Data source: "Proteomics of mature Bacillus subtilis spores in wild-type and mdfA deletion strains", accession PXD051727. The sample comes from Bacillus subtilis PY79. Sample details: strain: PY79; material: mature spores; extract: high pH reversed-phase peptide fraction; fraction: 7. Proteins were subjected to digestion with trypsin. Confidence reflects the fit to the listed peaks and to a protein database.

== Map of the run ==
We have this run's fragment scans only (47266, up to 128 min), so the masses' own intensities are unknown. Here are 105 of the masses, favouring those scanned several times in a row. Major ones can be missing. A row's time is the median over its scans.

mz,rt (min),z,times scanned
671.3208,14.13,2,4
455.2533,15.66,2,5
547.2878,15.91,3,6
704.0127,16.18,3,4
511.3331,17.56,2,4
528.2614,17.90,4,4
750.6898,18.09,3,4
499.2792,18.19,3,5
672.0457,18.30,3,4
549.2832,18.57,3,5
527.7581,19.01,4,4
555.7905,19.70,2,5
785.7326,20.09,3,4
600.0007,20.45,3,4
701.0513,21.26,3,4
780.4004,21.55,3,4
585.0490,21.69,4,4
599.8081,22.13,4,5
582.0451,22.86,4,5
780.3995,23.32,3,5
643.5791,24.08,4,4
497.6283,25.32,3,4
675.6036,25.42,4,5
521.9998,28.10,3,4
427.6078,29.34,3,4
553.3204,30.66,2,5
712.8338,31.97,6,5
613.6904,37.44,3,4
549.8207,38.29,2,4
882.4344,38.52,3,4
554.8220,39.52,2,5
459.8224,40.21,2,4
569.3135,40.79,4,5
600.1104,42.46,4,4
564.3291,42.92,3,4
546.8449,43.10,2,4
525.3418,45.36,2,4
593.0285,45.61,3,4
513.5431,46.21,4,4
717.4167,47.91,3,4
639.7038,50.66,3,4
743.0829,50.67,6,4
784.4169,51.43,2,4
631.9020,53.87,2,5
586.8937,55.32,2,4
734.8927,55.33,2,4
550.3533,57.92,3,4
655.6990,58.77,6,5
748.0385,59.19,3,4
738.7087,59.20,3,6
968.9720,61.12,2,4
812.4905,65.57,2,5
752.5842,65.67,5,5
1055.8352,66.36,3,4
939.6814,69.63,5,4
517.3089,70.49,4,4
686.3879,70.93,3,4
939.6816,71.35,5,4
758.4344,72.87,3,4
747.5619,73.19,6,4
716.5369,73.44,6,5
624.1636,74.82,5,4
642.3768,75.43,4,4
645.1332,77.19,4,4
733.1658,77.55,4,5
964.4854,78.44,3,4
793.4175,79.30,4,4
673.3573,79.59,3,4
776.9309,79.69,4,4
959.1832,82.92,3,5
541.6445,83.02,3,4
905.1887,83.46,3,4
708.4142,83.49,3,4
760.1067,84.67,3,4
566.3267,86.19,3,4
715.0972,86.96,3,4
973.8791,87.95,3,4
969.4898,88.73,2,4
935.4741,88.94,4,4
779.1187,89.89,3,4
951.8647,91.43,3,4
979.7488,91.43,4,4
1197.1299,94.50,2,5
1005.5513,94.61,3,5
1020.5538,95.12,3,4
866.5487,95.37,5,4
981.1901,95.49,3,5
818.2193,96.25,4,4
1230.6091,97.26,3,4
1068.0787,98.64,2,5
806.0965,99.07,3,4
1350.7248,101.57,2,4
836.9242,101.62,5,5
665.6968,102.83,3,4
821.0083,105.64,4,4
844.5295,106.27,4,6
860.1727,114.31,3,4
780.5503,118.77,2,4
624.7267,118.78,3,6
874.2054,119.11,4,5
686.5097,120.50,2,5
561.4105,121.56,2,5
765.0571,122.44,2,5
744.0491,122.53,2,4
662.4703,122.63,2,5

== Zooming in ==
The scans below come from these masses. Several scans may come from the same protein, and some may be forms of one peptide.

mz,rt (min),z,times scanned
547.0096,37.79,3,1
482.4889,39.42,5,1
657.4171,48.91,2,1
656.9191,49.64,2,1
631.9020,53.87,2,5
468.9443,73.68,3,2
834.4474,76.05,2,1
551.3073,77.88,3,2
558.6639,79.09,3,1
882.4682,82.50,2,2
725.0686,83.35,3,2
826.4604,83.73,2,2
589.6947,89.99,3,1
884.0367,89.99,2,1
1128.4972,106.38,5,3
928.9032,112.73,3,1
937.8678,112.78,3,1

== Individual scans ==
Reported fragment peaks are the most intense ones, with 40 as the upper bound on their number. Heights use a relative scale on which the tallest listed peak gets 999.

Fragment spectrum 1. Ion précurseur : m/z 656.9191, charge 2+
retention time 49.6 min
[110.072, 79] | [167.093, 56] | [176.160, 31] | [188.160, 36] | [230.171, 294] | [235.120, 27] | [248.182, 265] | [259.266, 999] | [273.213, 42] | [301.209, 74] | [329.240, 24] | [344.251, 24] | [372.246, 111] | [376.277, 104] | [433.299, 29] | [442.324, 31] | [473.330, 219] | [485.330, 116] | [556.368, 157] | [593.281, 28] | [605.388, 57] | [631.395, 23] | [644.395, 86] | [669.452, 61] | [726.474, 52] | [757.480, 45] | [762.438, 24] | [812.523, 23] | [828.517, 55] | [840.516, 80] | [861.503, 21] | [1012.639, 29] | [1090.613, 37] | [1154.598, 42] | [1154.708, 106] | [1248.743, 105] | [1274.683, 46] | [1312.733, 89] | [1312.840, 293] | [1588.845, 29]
Possible sequences:
1. [+229.1629]-AALAIGNPK[+229.1629] [very strong]
From: Probable metallo-hydrolase YybB (yybB, P37502)
Labelled peaks: {"y1": 376.277, "y2": 473.330, "y4": 644.395, "y5": 757.480, "y6": 828.517, "y8": 1012.639, "b1": 301.209, "b2": 372.246, "b3": 485.330, "b4": 556.368, "b5": 669.452, "b6": 726.474, "b7": 840.516, "a1": 273.213, "a2": 344.251, "a7": 812.523, "p": 1312.840, "cleaved tag": 230.171}

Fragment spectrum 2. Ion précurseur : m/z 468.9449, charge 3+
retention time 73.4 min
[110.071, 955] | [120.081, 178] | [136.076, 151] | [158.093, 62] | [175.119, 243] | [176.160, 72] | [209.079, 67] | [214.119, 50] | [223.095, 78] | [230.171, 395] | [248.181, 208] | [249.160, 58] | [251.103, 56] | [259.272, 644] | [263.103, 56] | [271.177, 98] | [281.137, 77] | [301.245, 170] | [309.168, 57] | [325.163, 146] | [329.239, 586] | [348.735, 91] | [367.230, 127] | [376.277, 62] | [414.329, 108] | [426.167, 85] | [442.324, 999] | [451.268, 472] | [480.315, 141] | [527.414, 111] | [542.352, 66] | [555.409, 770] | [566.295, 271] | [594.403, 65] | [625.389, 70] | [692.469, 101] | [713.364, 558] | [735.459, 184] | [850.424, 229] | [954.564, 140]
Possible sequences:
1. [+229.1629]-VILHFDYLR [very strong]
From: Spore coat polysaccharide biosynthesis protein SpsB (spsB, P39622)
Labelled peaks: {"y1": 175.119, "y3": 451.268, "y4": 566.295, "y5": 713.364, "y6": 850.424, "b1": 329.239, "b2": 442.324, "b3": 555.409, "b4": 692.469, "b6": 954.564, "y1-17": 158.093, "y2-17": 271.177, "a1": 301.245, "a2": 414.329, "a3": 527.414, "internal FD": 263.103, "internal FDY": 426.167, "H immonium": 110.071, "F immonium": 120.081, "Y immonium": 136.076, "cleaved tag": 230.171}

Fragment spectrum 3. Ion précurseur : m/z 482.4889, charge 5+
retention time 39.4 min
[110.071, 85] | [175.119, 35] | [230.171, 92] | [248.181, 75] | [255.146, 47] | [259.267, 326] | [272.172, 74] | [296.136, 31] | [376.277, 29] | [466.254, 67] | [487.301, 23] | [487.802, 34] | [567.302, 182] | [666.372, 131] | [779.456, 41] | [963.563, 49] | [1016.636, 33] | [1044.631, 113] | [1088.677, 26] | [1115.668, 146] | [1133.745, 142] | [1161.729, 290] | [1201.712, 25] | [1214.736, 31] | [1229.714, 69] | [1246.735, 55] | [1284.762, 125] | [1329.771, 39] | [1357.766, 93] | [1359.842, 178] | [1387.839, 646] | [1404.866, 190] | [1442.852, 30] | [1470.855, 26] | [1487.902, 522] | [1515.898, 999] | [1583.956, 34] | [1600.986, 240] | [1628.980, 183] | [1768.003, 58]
Possible sequences:
1. [+229.1629]-K[+229.1629]GC[+57.0215]K[+229.1629]PEQILVTGHPR picked at isotope +1 [very strong]
From: Spore coat polysaccharide biosynthesis protein SpsB (spsB, P39622)
Labelled peaks: {"y1": 175.119, "y2": 272.172, "y4": 466.254, "y5": 567.302, "y6": 666.372, "y7": 779.456, "b6": 1387.839, "b7": 1515.898, "b8": 1628.980, "y2-17": 255.146, "a6": 1359.842, "a7": 1487.902, "a8": 1600.986, "internal TGH": 296.136, "H immonium": 110.071, "cleaved tag": 230.171}

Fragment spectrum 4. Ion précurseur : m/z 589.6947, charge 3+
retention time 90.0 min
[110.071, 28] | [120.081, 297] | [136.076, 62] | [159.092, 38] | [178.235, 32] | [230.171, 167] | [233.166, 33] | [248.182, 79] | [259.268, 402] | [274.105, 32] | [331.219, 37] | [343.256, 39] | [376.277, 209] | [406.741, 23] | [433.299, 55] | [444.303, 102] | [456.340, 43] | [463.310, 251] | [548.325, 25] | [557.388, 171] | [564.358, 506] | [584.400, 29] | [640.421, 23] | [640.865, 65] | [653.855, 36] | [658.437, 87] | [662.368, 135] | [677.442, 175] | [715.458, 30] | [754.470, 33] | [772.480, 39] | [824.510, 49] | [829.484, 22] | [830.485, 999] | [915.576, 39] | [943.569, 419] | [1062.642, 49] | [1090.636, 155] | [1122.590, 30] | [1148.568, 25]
Possible sequences:
1. [+229.1629]-TLLTGDLFITSK[+229.1629] [very strong]
From: Probable metallo-hydrolase YybB (yybB, P37502)
Labelled peaks: {"y1": 376.277, "y2": 463.310, "y3": 564.358, "y4": 677.442, "y5": 824.510, "b1": 331.219, "b2": 444.303, "b3": 557.388, "b4": 658.437, "b5": 715.458, "b6": 830.485, "b7": 943.569, "b8": 1090.636, "b4-18": 640.421, "a7": 915.576, "a8": 1062.642, "internal TGD": 274.105, "F immonium": 120.081, "cleaved tag": 230.171}

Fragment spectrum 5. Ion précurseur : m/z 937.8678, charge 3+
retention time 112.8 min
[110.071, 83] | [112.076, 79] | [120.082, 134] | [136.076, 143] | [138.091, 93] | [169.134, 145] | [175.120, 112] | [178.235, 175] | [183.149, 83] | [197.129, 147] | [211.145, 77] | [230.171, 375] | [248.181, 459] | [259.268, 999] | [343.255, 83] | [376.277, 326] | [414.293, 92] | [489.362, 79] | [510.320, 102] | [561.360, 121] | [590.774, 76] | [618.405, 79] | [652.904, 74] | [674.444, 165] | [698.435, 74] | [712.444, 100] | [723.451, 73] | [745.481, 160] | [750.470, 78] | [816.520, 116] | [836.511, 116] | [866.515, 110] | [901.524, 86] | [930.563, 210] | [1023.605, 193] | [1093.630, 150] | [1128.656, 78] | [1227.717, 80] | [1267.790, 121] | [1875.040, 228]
Possible sequences:
1. [+229.1629]-LAFIAANYPVAESTNALFAELK[+229.1629] [strong]
From: Spore coat polysaccharide biosynthesis protein SpsB (spsB, P39622)
Labelled peaks: {"y1": 376.277, "y2": 489.362, "y3": 618.405, "y5": 836.511, "b1": 343.255, "b2": 414.293, "b3": 561.360, "b4": 674.444, "b5": 745.481, "b6": 816.520, "b7": 930.563, "b8": 1093.630, "F immonium": 120.082, "Y immonium": 136.076, "cleaved tag": 230.171}

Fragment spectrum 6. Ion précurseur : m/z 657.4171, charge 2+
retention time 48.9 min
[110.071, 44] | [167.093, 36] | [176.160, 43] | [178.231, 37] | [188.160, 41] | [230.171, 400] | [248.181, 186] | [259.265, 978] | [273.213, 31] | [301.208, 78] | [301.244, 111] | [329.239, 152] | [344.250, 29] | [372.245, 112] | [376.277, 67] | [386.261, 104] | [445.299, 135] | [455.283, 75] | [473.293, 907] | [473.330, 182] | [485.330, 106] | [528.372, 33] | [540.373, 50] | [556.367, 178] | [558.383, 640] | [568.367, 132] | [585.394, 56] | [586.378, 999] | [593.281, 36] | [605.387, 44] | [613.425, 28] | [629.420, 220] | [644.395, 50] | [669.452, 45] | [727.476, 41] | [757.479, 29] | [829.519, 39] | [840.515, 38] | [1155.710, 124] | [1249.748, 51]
Possible sequences:
1. [+229.1629]-AALAIGNPK[+229.1629] picked at isotope +1 [strong]
From: Probable metallo-hydrolase YybB (yybB, P37502)
Labelled peaks: {"y1": 376.277, "y2": 473.330, "y4": 644.395, "y5": 757.479, "b1": 301.208, "b2": 372.245, "b3": 485.330, "b4": 556.367, "b5": 669.452, "b7": 840.515, "a1": 273.213, "a2": 344.250, "a4": 528.372, "cleaved tag": 230.171}

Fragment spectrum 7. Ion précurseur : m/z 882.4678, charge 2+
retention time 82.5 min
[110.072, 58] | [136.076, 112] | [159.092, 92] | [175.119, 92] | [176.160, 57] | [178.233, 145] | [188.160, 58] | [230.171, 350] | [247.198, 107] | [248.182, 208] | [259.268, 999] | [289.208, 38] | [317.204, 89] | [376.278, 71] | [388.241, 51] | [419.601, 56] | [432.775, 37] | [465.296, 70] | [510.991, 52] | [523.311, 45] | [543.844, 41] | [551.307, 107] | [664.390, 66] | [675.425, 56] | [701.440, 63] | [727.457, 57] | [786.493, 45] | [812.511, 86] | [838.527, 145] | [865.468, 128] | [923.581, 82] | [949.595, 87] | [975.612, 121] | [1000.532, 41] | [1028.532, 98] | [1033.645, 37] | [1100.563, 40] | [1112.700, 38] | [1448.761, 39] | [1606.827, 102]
Possible sequences:
1. [+229.1629]-SAYLSNYWVLYR [very strong]
From: Spore coat polysaccharide biosynthesis protein SpsB (spsB, P39622)
Labelled peaks: {"y1": 175.119, "y8": 1100.563, "b1": 317.204, "b2": 388.241, "b3": 551.307, "b4": 664.390, "b6": 865.468, "b7": 1028.532, "a1": 289.208, "a3": 523.311, "a7": 1000.532, "Y immonium": 136.076, "W immonium": 159.092, "cleaved tag": 230.171}

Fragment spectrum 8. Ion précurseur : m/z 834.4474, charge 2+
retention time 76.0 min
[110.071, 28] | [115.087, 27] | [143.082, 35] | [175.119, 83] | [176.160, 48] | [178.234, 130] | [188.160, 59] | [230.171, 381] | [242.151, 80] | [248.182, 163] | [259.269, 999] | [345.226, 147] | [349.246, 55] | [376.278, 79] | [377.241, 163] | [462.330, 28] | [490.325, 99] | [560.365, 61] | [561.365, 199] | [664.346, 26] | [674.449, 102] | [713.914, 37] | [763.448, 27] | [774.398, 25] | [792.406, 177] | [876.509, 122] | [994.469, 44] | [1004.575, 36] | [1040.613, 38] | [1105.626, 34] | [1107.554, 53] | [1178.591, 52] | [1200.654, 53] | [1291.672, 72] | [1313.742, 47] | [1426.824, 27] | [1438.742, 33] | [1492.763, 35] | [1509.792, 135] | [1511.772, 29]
Possible sequences:
1. [+229.1629]-FLALSDQTW[+31.9898]GLR [strong]
From: DNA-directed RNA polymerase subunit delta (rpoE, P12464)
Labelled peaks: {"y1": 175.119, "y3": 345.226, "y5": 664.346, "y6": 792.406, "y8": 994.469, "y9": 1107.554, "y10": 1178.591, "y11": 1291.672, "b1": 377.241, "b2": 490.325, "b3": 561.365, "b4": 674.449, "b6": 876.509, "b7": 1004.575, "b8": 1105.626, "y6-18": 774.398, "a1": 349.246, "a2": 462.330, "cleaved tag": 230.171}

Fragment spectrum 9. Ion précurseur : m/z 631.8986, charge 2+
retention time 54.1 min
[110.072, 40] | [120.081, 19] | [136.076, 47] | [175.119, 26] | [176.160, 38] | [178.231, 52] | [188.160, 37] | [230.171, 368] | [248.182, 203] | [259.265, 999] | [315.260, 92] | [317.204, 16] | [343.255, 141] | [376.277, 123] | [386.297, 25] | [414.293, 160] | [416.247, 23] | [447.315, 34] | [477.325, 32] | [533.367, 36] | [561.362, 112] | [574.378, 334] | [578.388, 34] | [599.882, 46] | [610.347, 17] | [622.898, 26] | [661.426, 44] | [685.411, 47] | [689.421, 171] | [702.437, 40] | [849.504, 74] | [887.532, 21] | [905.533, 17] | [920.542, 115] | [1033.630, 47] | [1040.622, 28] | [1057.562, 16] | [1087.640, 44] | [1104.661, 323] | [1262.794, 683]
Possible sequences:
1. [+229.1629]-LAFQPTK[+229.1629] [very strong]
From: Spore coat polysaccharide biosynthesis protein SpsB (spsB, P39622)
Labelled peaks: {"y1": 376.277, "y2": 477.325, "y3": 574.378, "y4": 702.437, "y5": 849.504, "y6": 920.542, "b1": 343.255, "b2": 414.293, "b3": 561.362, "b4": 689.421, "y4-17": 685.411, "y5-18(2+)": 416.247, "a1": 315.260, "a2": 386.297, "a3": 533.367, "a4": 661.426, "p-18(2+)": 622.898, "p": 1262.794, "F immonium": 120.081, "cleaved tag": 230.171}

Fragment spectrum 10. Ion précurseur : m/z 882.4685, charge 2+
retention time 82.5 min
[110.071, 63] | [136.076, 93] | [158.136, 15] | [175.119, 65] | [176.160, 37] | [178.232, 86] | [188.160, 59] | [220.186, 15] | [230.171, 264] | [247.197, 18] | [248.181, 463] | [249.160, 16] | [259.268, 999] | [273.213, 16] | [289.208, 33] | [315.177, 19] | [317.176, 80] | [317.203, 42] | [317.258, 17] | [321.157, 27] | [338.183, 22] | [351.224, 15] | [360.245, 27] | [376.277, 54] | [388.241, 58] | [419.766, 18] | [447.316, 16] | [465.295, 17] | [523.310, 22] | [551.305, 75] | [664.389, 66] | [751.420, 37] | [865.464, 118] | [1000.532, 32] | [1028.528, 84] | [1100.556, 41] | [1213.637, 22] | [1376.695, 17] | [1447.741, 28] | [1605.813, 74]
Same precursor as scan 7 and at about the same time. Shared peaks include that scan's b1, b2, b3, b4, b6, b7, y1 and y8.
Possible sequences:
1. [+229.1629]-SAYLSNYWVLYR [very strong]
From: Spore coat polysaccharide biosynthesis protein SpsB (spsB, P39622)
Labelled peaks: {"y1": 175.119, "y2": 338.183, "y8": 1100.556, "y9": 1213.637, "y10": 1376.695, "y11": 1447.741, "b1": 317.203, "b2": 388.241, "b3": 551.305, "b4": 664.389, "b5": 751.420, "b6": 865.464, "b7": 1028.528, "y2-17": 321.157, "a1": 289.208, "a2": 360.245, "a3": 523.310, "a7": 1000.532, "Y immonium": 136.076, "cleaved tag": 230.171}

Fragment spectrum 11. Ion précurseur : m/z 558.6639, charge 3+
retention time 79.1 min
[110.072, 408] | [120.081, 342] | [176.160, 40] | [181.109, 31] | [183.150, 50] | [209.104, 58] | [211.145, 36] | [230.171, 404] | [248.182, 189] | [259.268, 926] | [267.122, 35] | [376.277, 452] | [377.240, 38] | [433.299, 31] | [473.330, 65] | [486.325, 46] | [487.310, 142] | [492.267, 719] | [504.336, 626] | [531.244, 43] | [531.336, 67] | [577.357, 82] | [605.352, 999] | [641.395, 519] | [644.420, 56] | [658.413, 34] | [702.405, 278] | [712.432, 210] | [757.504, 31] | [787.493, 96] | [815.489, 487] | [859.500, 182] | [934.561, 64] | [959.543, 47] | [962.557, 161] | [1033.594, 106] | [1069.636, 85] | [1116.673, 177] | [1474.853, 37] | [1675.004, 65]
Possible sequences:
1. [+229.1629]-FDIPIFAHQK[+229.1629] [very strong]
From: Probable metallo-hydrolase YybB (yybB, P37502)
Labelled peaks: {"y1": 376.277, "y2": 504.336, "y3": 641.395, "y4": 712.432, "y5": 859.500, "y7": 1069.636, "b1": 377.240, "b2": 492.267, "b3": 605.352, "b4": 702.405, "b5": 815.489, "b6": 962.557, "b7": 1033.594, "y2-18": 486.325, "y2-17": 487.310, "a3": 577.357, "a5": 787.493, "a6": 934.561, "internal AH-28": 181.109, "internal IP-28": 183.150, "internal AH": 209.104, "internal IP": 211.145, "H immonium": 110.072, "F immonium": 120.081, "cleaved tag": 230.171}

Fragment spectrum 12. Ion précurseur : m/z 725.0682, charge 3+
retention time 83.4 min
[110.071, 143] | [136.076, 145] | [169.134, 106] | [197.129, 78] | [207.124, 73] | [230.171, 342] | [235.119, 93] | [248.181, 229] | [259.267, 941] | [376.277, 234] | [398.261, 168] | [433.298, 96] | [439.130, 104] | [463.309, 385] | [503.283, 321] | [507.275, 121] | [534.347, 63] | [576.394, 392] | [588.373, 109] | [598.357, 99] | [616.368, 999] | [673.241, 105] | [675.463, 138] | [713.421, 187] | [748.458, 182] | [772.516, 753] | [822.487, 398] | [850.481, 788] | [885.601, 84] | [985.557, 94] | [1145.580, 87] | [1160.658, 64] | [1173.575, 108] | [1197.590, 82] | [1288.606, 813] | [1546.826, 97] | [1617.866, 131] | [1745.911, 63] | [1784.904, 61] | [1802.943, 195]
Possible sequences:
1. [+229.1629]-WSLPHYC[+57.0215]DLPVISK[+229.1629] [very strong]
From: Spore coat polysaccharide biosynthesis protein SpsB (spsB, P39622)
Labelled peaks: {"y1": 376.277, "y2": 463.309, "y3": 576.394, "y4": 675.463, "y5": 772.516, "y6": 885.601, "y8": 1160.658, "b2": 503.283, "b3": 616.368, "b4": 713.421, "b5": 850.481, "b6(2+)": 507.275, "b7": 1173.575, "b8": 1288.606, "b3-18": 598.357, "a3": 588.373, "a5": 822.487, "a7": 1145.580, "internal PV-28": 169.134, "internal PV": 197.129, "internal PH-28": 207.124, "internal PH": 235.119, "internal YC[+57.0215]D": 439.130, "internal PHYC[+57.0215]D": 673.241, "H immonium": 110.071, "Y immonium": 136.076, "cleaved tag": 230.171}

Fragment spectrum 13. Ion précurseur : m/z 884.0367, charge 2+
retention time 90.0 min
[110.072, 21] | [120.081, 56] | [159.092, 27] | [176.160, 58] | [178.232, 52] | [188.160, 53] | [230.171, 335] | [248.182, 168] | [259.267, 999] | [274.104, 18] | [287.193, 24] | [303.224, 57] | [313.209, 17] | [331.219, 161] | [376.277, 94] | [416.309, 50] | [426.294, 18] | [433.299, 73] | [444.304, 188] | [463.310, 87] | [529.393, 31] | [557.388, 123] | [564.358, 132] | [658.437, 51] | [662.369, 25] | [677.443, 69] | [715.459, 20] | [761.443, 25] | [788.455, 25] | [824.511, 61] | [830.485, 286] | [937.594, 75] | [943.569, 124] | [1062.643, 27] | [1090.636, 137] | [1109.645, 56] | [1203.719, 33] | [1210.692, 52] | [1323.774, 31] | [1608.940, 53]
Same neutral mass as scan 4, at another charge and at about the same time. Shared peaks include that scan's b6, b7, b8, y1, y2, y3, y4 and y5.
Possible sequences:
1. [+229.1629]-TLLTGDLFITSK[+229.1629] [very strong]
From: Probable metallo-hydrolase YybB (yybB, P37502)
Labelled peaks: {"y1": 376.277, "y2": 463.310, "y3": 564.358, "y4": 677.443, "y5": 824.511, "y6": 937.594, "y8": 1109.645, "y9": 1210.692, "y10": 1323.774, "b1": 331.219, "b2": 444.304, "b3": 557.388, "b4": 658.437, "b5": 715.459, "b6": 830.485, "b7": 943.569, "b8": 1090.636, "b9": 1203.719, "b2-18": 426.294, "a1": 303.224, "a2": 416.309, "a3": 529.393, "a8": 1062.643, "internal TGD": 274.104, "F immonium": 120.081, "cleaved tag": 230.171}

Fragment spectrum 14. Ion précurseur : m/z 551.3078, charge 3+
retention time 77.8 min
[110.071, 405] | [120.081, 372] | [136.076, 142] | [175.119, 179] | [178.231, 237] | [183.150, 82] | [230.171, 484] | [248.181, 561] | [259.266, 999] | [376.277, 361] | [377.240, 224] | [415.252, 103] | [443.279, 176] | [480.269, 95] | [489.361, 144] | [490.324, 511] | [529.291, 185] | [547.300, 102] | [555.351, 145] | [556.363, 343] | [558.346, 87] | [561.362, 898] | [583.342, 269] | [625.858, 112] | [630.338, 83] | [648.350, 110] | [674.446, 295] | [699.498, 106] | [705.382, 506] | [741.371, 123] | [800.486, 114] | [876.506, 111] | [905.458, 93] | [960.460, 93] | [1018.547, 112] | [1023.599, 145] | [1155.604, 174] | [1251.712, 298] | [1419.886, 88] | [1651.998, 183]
Relative to scan 8, the neutral mass is about 15.98 Da lighter. Shared peaks include scan 8's b1, b2, b3, b4, b6 and y1.
Possible sequences:
1. [+229.1629]-FLALSDQTW[+15.9949]GLR [moderate]
From: DNA-directed RNA polymerase subunit delta (rpoE, P12464), if the peptide is right
Labelled peaks: {"y1": 175.119, "y4": 547.300, "y5": 648.350, "b1": 377.240, "b2": 490.324, "b3": 561.362, "b4": 674.446, "b6": 876.506, "y4-18": 529.291, "y5-18": 630.338, "y8-18": 960.460, "F immonium": 120.081, "cleaved tag": 230.171}

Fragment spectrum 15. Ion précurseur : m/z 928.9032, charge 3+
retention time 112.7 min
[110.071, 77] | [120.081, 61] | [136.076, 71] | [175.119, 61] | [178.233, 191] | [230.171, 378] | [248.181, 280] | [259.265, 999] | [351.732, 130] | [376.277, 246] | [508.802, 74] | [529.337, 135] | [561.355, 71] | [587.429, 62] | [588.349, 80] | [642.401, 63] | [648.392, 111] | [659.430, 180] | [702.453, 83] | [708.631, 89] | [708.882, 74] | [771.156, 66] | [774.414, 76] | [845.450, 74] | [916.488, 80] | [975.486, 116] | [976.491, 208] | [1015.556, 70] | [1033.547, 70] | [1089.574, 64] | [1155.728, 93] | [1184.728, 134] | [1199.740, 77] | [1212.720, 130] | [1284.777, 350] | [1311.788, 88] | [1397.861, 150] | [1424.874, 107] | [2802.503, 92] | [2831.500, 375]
Possible sequences:
1. [+229.1629]-K[+229.1629]PVPFQELLN[+0.9840]EIASLLGVK[+229.1629] picked at isotope +1 [weak]
2. [+229.1629]-K[+229.1629]PVPFQELLNEIASLLGVK[+229.1629] picked at isotope +2 [very weak]
Either deamidation, or the instrument picked a heavier isotope.
From: DNA-directed RNA polymerase subunit delta (rpoE, P12464), if the peptide is right
Labelled peaks (best match): {"y1": 376.277, "b1": 587.429, "b6": 1155.728, "b7": 1284.777, "b8": 1397.861, "F immonium": 120.081, "cleaved tag": 230.171}

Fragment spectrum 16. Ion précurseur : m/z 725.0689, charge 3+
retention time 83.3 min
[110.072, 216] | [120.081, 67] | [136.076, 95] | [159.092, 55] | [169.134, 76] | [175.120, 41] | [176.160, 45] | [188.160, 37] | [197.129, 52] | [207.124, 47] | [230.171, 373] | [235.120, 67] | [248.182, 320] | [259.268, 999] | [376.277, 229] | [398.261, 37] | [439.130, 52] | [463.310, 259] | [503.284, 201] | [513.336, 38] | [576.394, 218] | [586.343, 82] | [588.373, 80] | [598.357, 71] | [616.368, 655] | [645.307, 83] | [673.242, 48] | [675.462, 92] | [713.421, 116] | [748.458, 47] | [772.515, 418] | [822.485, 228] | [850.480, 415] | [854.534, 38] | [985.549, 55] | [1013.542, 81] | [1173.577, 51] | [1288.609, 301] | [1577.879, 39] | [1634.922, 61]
The same precursor as scan 12 and at about the same time. The peaks in common include that scan's b5, b7, b8, y1, y2, y3, y4 and y5.
Possible sequences:
1. [+229.1629]-WSLPHYC[+57.0215]DLPVISK[+229.1629] [very strong]
From: Spore coat polysaccharide biosynthesis protein SpsB (spsB, P39622)
Labelled peaks: {"y1": 376.277, "y2": 463.310, "y3": 576.394, "y4": 675.462, "y5": 772.515, "b2": 503.284, "b3": 616.368, "b4": 713.421, "b5": 850.480, "b6": 1013.542, "b7": 1173.577, "b8": 1288.609, "b3-18": 598.357, "a3": 588.373, "a5": 822.485, "a6": 985.549, "internal PV-28": 169.134, "internal PV": 197.129, "internal PH-28": 207.124, "internal PH": 235.120, "internal YC[+57.0215]D": 439.130, "internal PHYC[+57.0215]D": 673.242, "H immonium": 110.072, "Y immonium": 136.076, "W immonium": 159.092, "cleaved tag": 230.171}

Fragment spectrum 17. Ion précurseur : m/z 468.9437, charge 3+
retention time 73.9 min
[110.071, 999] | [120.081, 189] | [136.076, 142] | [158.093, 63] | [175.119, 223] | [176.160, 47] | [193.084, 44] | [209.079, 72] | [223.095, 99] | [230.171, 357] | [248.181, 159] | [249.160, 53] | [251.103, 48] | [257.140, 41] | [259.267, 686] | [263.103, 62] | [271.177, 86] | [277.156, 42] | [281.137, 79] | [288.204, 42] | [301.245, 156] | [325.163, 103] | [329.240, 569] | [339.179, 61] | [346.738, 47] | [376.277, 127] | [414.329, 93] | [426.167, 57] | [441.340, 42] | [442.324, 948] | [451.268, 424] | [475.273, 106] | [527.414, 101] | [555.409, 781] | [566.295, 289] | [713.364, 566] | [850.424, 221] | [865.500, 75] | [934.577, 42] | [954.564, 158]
Same precursor as scan 2. Shared peaks include scan 2's b2, b3, b6, y1, y3, y4, y5 and y6.
Possible sequences:
1. [+229.1629]-VILHFDYLR [very strong]
From: Spore coat polysaccharide biosynthesis protein SpsB (spsB, P39622)
Labelled peaks: {"y1": 175.119, "y2": 288.204, "y3": 451.268, "y4": 566.295, "y5": 713.364, "y6": 850.424, "b1": 329.240, "b2": 442.324, "b3": 555.409, "b4(2+)": 346.738, "b6": 954.564, "y1-17": 158.093, "y2-17": 271.177, "a1": 301.245, "a2": 414.329, "a3": 527.414, "internal YL-28": 249.160, "internal FD": 263.103, "internal YL": 277.156, "internal FDY": 426.167, "H immonium": 110.071, "F immonium": 120.081, "Y immonium": 136.076, "cleaved tag": 230.171}

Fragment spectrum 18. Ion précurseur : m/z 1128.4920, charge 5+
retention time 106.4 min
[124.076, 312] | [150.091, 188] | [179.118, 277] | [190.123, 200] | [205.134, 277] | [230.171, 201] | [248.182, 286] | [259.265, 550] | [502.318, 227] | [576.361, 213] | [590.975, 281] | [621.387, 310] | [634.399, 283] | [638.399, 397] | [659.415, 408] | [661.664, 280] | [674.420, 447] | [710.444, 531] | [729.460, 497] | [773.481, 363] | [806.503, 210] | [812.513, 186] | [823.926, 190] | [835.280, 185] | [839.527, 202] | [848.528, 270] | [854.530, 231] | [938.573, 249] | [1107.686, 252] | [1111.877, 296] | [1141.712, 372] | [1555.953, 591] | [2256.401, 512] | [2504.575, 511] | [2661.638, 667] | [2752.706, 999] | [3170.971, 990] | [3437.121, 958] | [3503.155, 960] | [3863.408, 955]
Possible sequences: no peptide assigned

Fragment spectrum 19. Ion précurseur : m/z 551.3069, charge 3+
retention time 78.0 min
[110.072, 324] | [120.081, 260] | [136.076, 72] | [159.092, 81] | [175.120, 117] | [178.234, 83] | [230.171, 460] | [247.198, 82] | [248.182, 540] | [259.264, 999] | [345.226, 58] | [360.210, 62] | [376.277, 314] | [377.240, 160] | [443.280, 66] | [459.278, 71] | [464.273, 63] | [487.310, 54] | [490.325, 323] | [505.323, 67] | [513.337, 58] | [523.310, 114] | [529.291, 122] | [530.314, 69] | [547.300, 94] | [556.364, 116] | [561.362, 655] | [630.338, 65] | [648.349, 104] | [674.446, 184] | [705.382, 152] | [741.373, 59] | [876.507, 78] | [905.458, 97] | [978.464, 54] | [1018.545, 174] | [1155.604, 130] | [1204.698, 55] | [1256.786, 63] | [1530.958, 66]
Against scan 8, this peptide measures about 15.98 Da lighter. Shared peaks include that scan's b1, b2, b3, b4, b6, y1 and y3. Shifted by that mass: that scan's y5 to 648.349.
Possible sequences:
1. [+229.1629]-FLALSDQTW[+15.9949]GLR [strong]
From: DNA-directed RNA polymerase subunit delta (rpoE, P12464)
Labelled peaks: {"y1": 175.120, "y3": 345.226, "y4": 547.300, "y5": 648.349, "y8": 978.464, "b1": 377.240, "b2": 490.325, "b3": 561.362, "b4": 674.446, "b6": 876.507, "y4-18": 529.291, "y5-18": 630.338, "F immonium": 120.081, "W immonium": 159.092, "cleaved tag": 230.171}

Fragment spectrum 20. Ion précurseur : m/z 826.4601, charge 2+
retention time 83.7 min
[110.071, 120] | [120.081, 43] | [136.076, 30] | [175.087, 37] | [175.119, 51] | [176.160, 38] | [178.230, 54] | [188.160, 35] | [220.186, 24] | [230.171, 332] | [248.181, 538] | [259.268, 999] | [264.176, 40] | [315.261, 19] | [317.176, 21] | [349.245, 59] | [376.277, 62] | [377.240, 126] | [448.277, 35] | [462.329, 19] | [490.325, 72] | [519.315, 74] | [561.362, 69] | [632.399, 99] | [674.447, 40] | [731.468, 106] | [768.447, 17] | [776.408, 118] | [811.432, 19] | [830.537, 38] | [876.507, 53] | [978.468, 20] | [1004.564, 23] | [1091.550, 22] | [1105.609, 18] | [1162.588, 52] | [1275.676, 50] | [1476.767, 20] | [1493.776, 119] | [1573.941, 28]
Possible sequences:
1. [+229.1629]-FLALSDQTW[+15.9949]GLR [weak]
From: DNA-directed RNA polymerase subunit delta (rpoE, P12464), if the peptide is right
Labelled peaks: {"y1": 175.119, "y6": 776.408, "y8": 978.468, "y9": 1091.550, "y10": 1162.588, "y11": 1275.676, "b1": 377.240, "b2": 490.325, "b3": 561.362, "b4": 674.447, "b6": 876.507, "b7": 1004.564, "b8": 1105.609, "a1": 349.245, "a2": 462.329, "F immonium": 120.081, "cleaved tag": 230.171}

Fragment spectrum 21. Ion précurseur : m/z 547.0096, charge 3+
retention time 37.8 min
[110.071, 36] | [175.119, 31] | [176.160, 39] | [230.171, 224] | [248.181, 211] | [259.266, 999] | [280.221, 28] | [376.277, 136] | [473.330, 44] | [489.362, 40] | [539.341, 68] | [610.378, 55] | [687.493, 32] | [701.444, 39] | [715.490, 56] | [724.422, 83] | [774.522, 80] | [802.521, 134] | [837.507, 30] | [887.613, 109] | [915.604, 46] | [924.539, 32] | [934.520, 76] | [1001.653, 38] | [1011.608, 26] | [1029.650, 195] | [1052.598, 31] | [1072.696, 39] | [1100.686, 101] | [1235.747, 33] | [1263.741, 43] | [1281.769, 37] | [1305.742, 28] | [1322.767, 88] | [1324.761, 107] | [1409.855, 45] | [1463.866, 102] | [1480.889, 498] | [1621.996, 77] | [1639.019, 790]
Possible sequences:
1. [+229.1629]-K[+229.1629]QSLNAYK[+229.1629] [very strong]
From: N-acetyl-alpha-D-glucosaminyl L-malate deacetylase 1 (bshB1, P42981)
Labelled peaks: {"y1": 376.277, "y2": 539.341, "y3": 610.378, "y4": 724.422, "y5": 837.507, "y6": 924.539, "y7": 1052.598, "b2": 715.490, "b3": 802.521, "b4": 915.604, "b5": 1029.650, "b6": 1100.686, "b7": 1263.741, "a2": 687.493, "a3": 774.522, "a4": 887.613, "a5": 1001.653, "a6": 1072.696, "p": 1639.019, "cleaved tag": 230.171}

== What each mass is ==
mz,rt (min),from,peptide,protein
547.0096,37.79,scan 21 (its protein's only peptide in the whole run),[+229.1629]-K[+229.1629]QSLNAYK[+229.1629],bshB1 (rests on one peptide)
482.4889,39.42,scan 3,[+229.1629]-K[+229.1629]GC[+57.0215]K[+229.1629]PEQILVTGHPR picked at isotope +1,spsB
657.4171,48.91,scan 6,[+229.1629]-AALAIGNPK[+229.1629] picked at isotope +1,yybB
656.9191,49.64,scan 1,[+229.1629]-AALAIGNPK[+229.1629],yybB
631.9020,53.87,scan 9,[+229.1629]-LAFQPTK[+229.1629],spsB
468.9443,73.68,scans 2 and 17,[+229.1629]-VILHFDYLR,spsB
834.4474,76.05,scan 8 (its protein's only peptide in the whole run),[+229.1629]-FLALSDQTW[+31.9898]GLR,rpoE (rests on one peptide)
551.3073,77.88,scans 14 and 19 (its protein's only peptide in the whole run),[+229.1629]-FLALSDQTW[+15.9949]GLR,rpoE (rests on one peptide)
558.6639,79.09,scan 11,[+229.1629]-FDIPIFAHQK[+229.1629],yybB
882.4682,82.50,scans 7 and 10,[+229.1629]-SAYLSNYWVLYR,spsB
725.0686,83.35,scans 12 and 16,[+229.1629]-WSLPHYC[+57.0215]DLPVISK[+229.1629],spsB
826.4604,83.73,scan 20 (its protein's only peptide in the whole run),[+229.1629]-FLALSDQTW[+15.9949]GLR (only a guess),"rpoE, if the peptide is right (rests on one peptide)"
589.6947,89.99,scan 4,[+229.1629]-TLLTGDLFITSK[+229.1629],yybB
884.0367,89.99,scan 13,[+229.1629]-TLLTGDLFITSK[+229.1629],yybB
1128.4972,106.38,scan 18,unassigned,-
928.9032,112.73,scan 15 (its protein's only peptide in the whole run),[+229.1629]-K[+229.1629]PVPFQELLN[+0.9840]EIASLLGVK[+229.1629] picked at isotope +1 (only a guess),"rpoE, if the peptide is right (rests on one peptide)"
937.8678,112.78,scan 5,[+229.1629]-LAFIAANYPVAESTNALFAELK[+229.1629],spsB

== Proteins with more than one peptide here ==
- Scans 1, 4, 6, 11 and 13: 3 peptides of Probable metallo-hydrolase YybB (yybB, P37502). These scans cover residues 53-61, 83-92 and 153-164 of its 220 residues.
- Scans 2, 3, 5, 7, 9, 10, 12, 16 and 17: 6 peptides of Spore coat polysaccharide biosynthesis protein SpsB (spsB, P39622). These scans cover residues 2-13, 89-97, 117-130, 257-271, 290-296 and 440-461 of its 474 residues.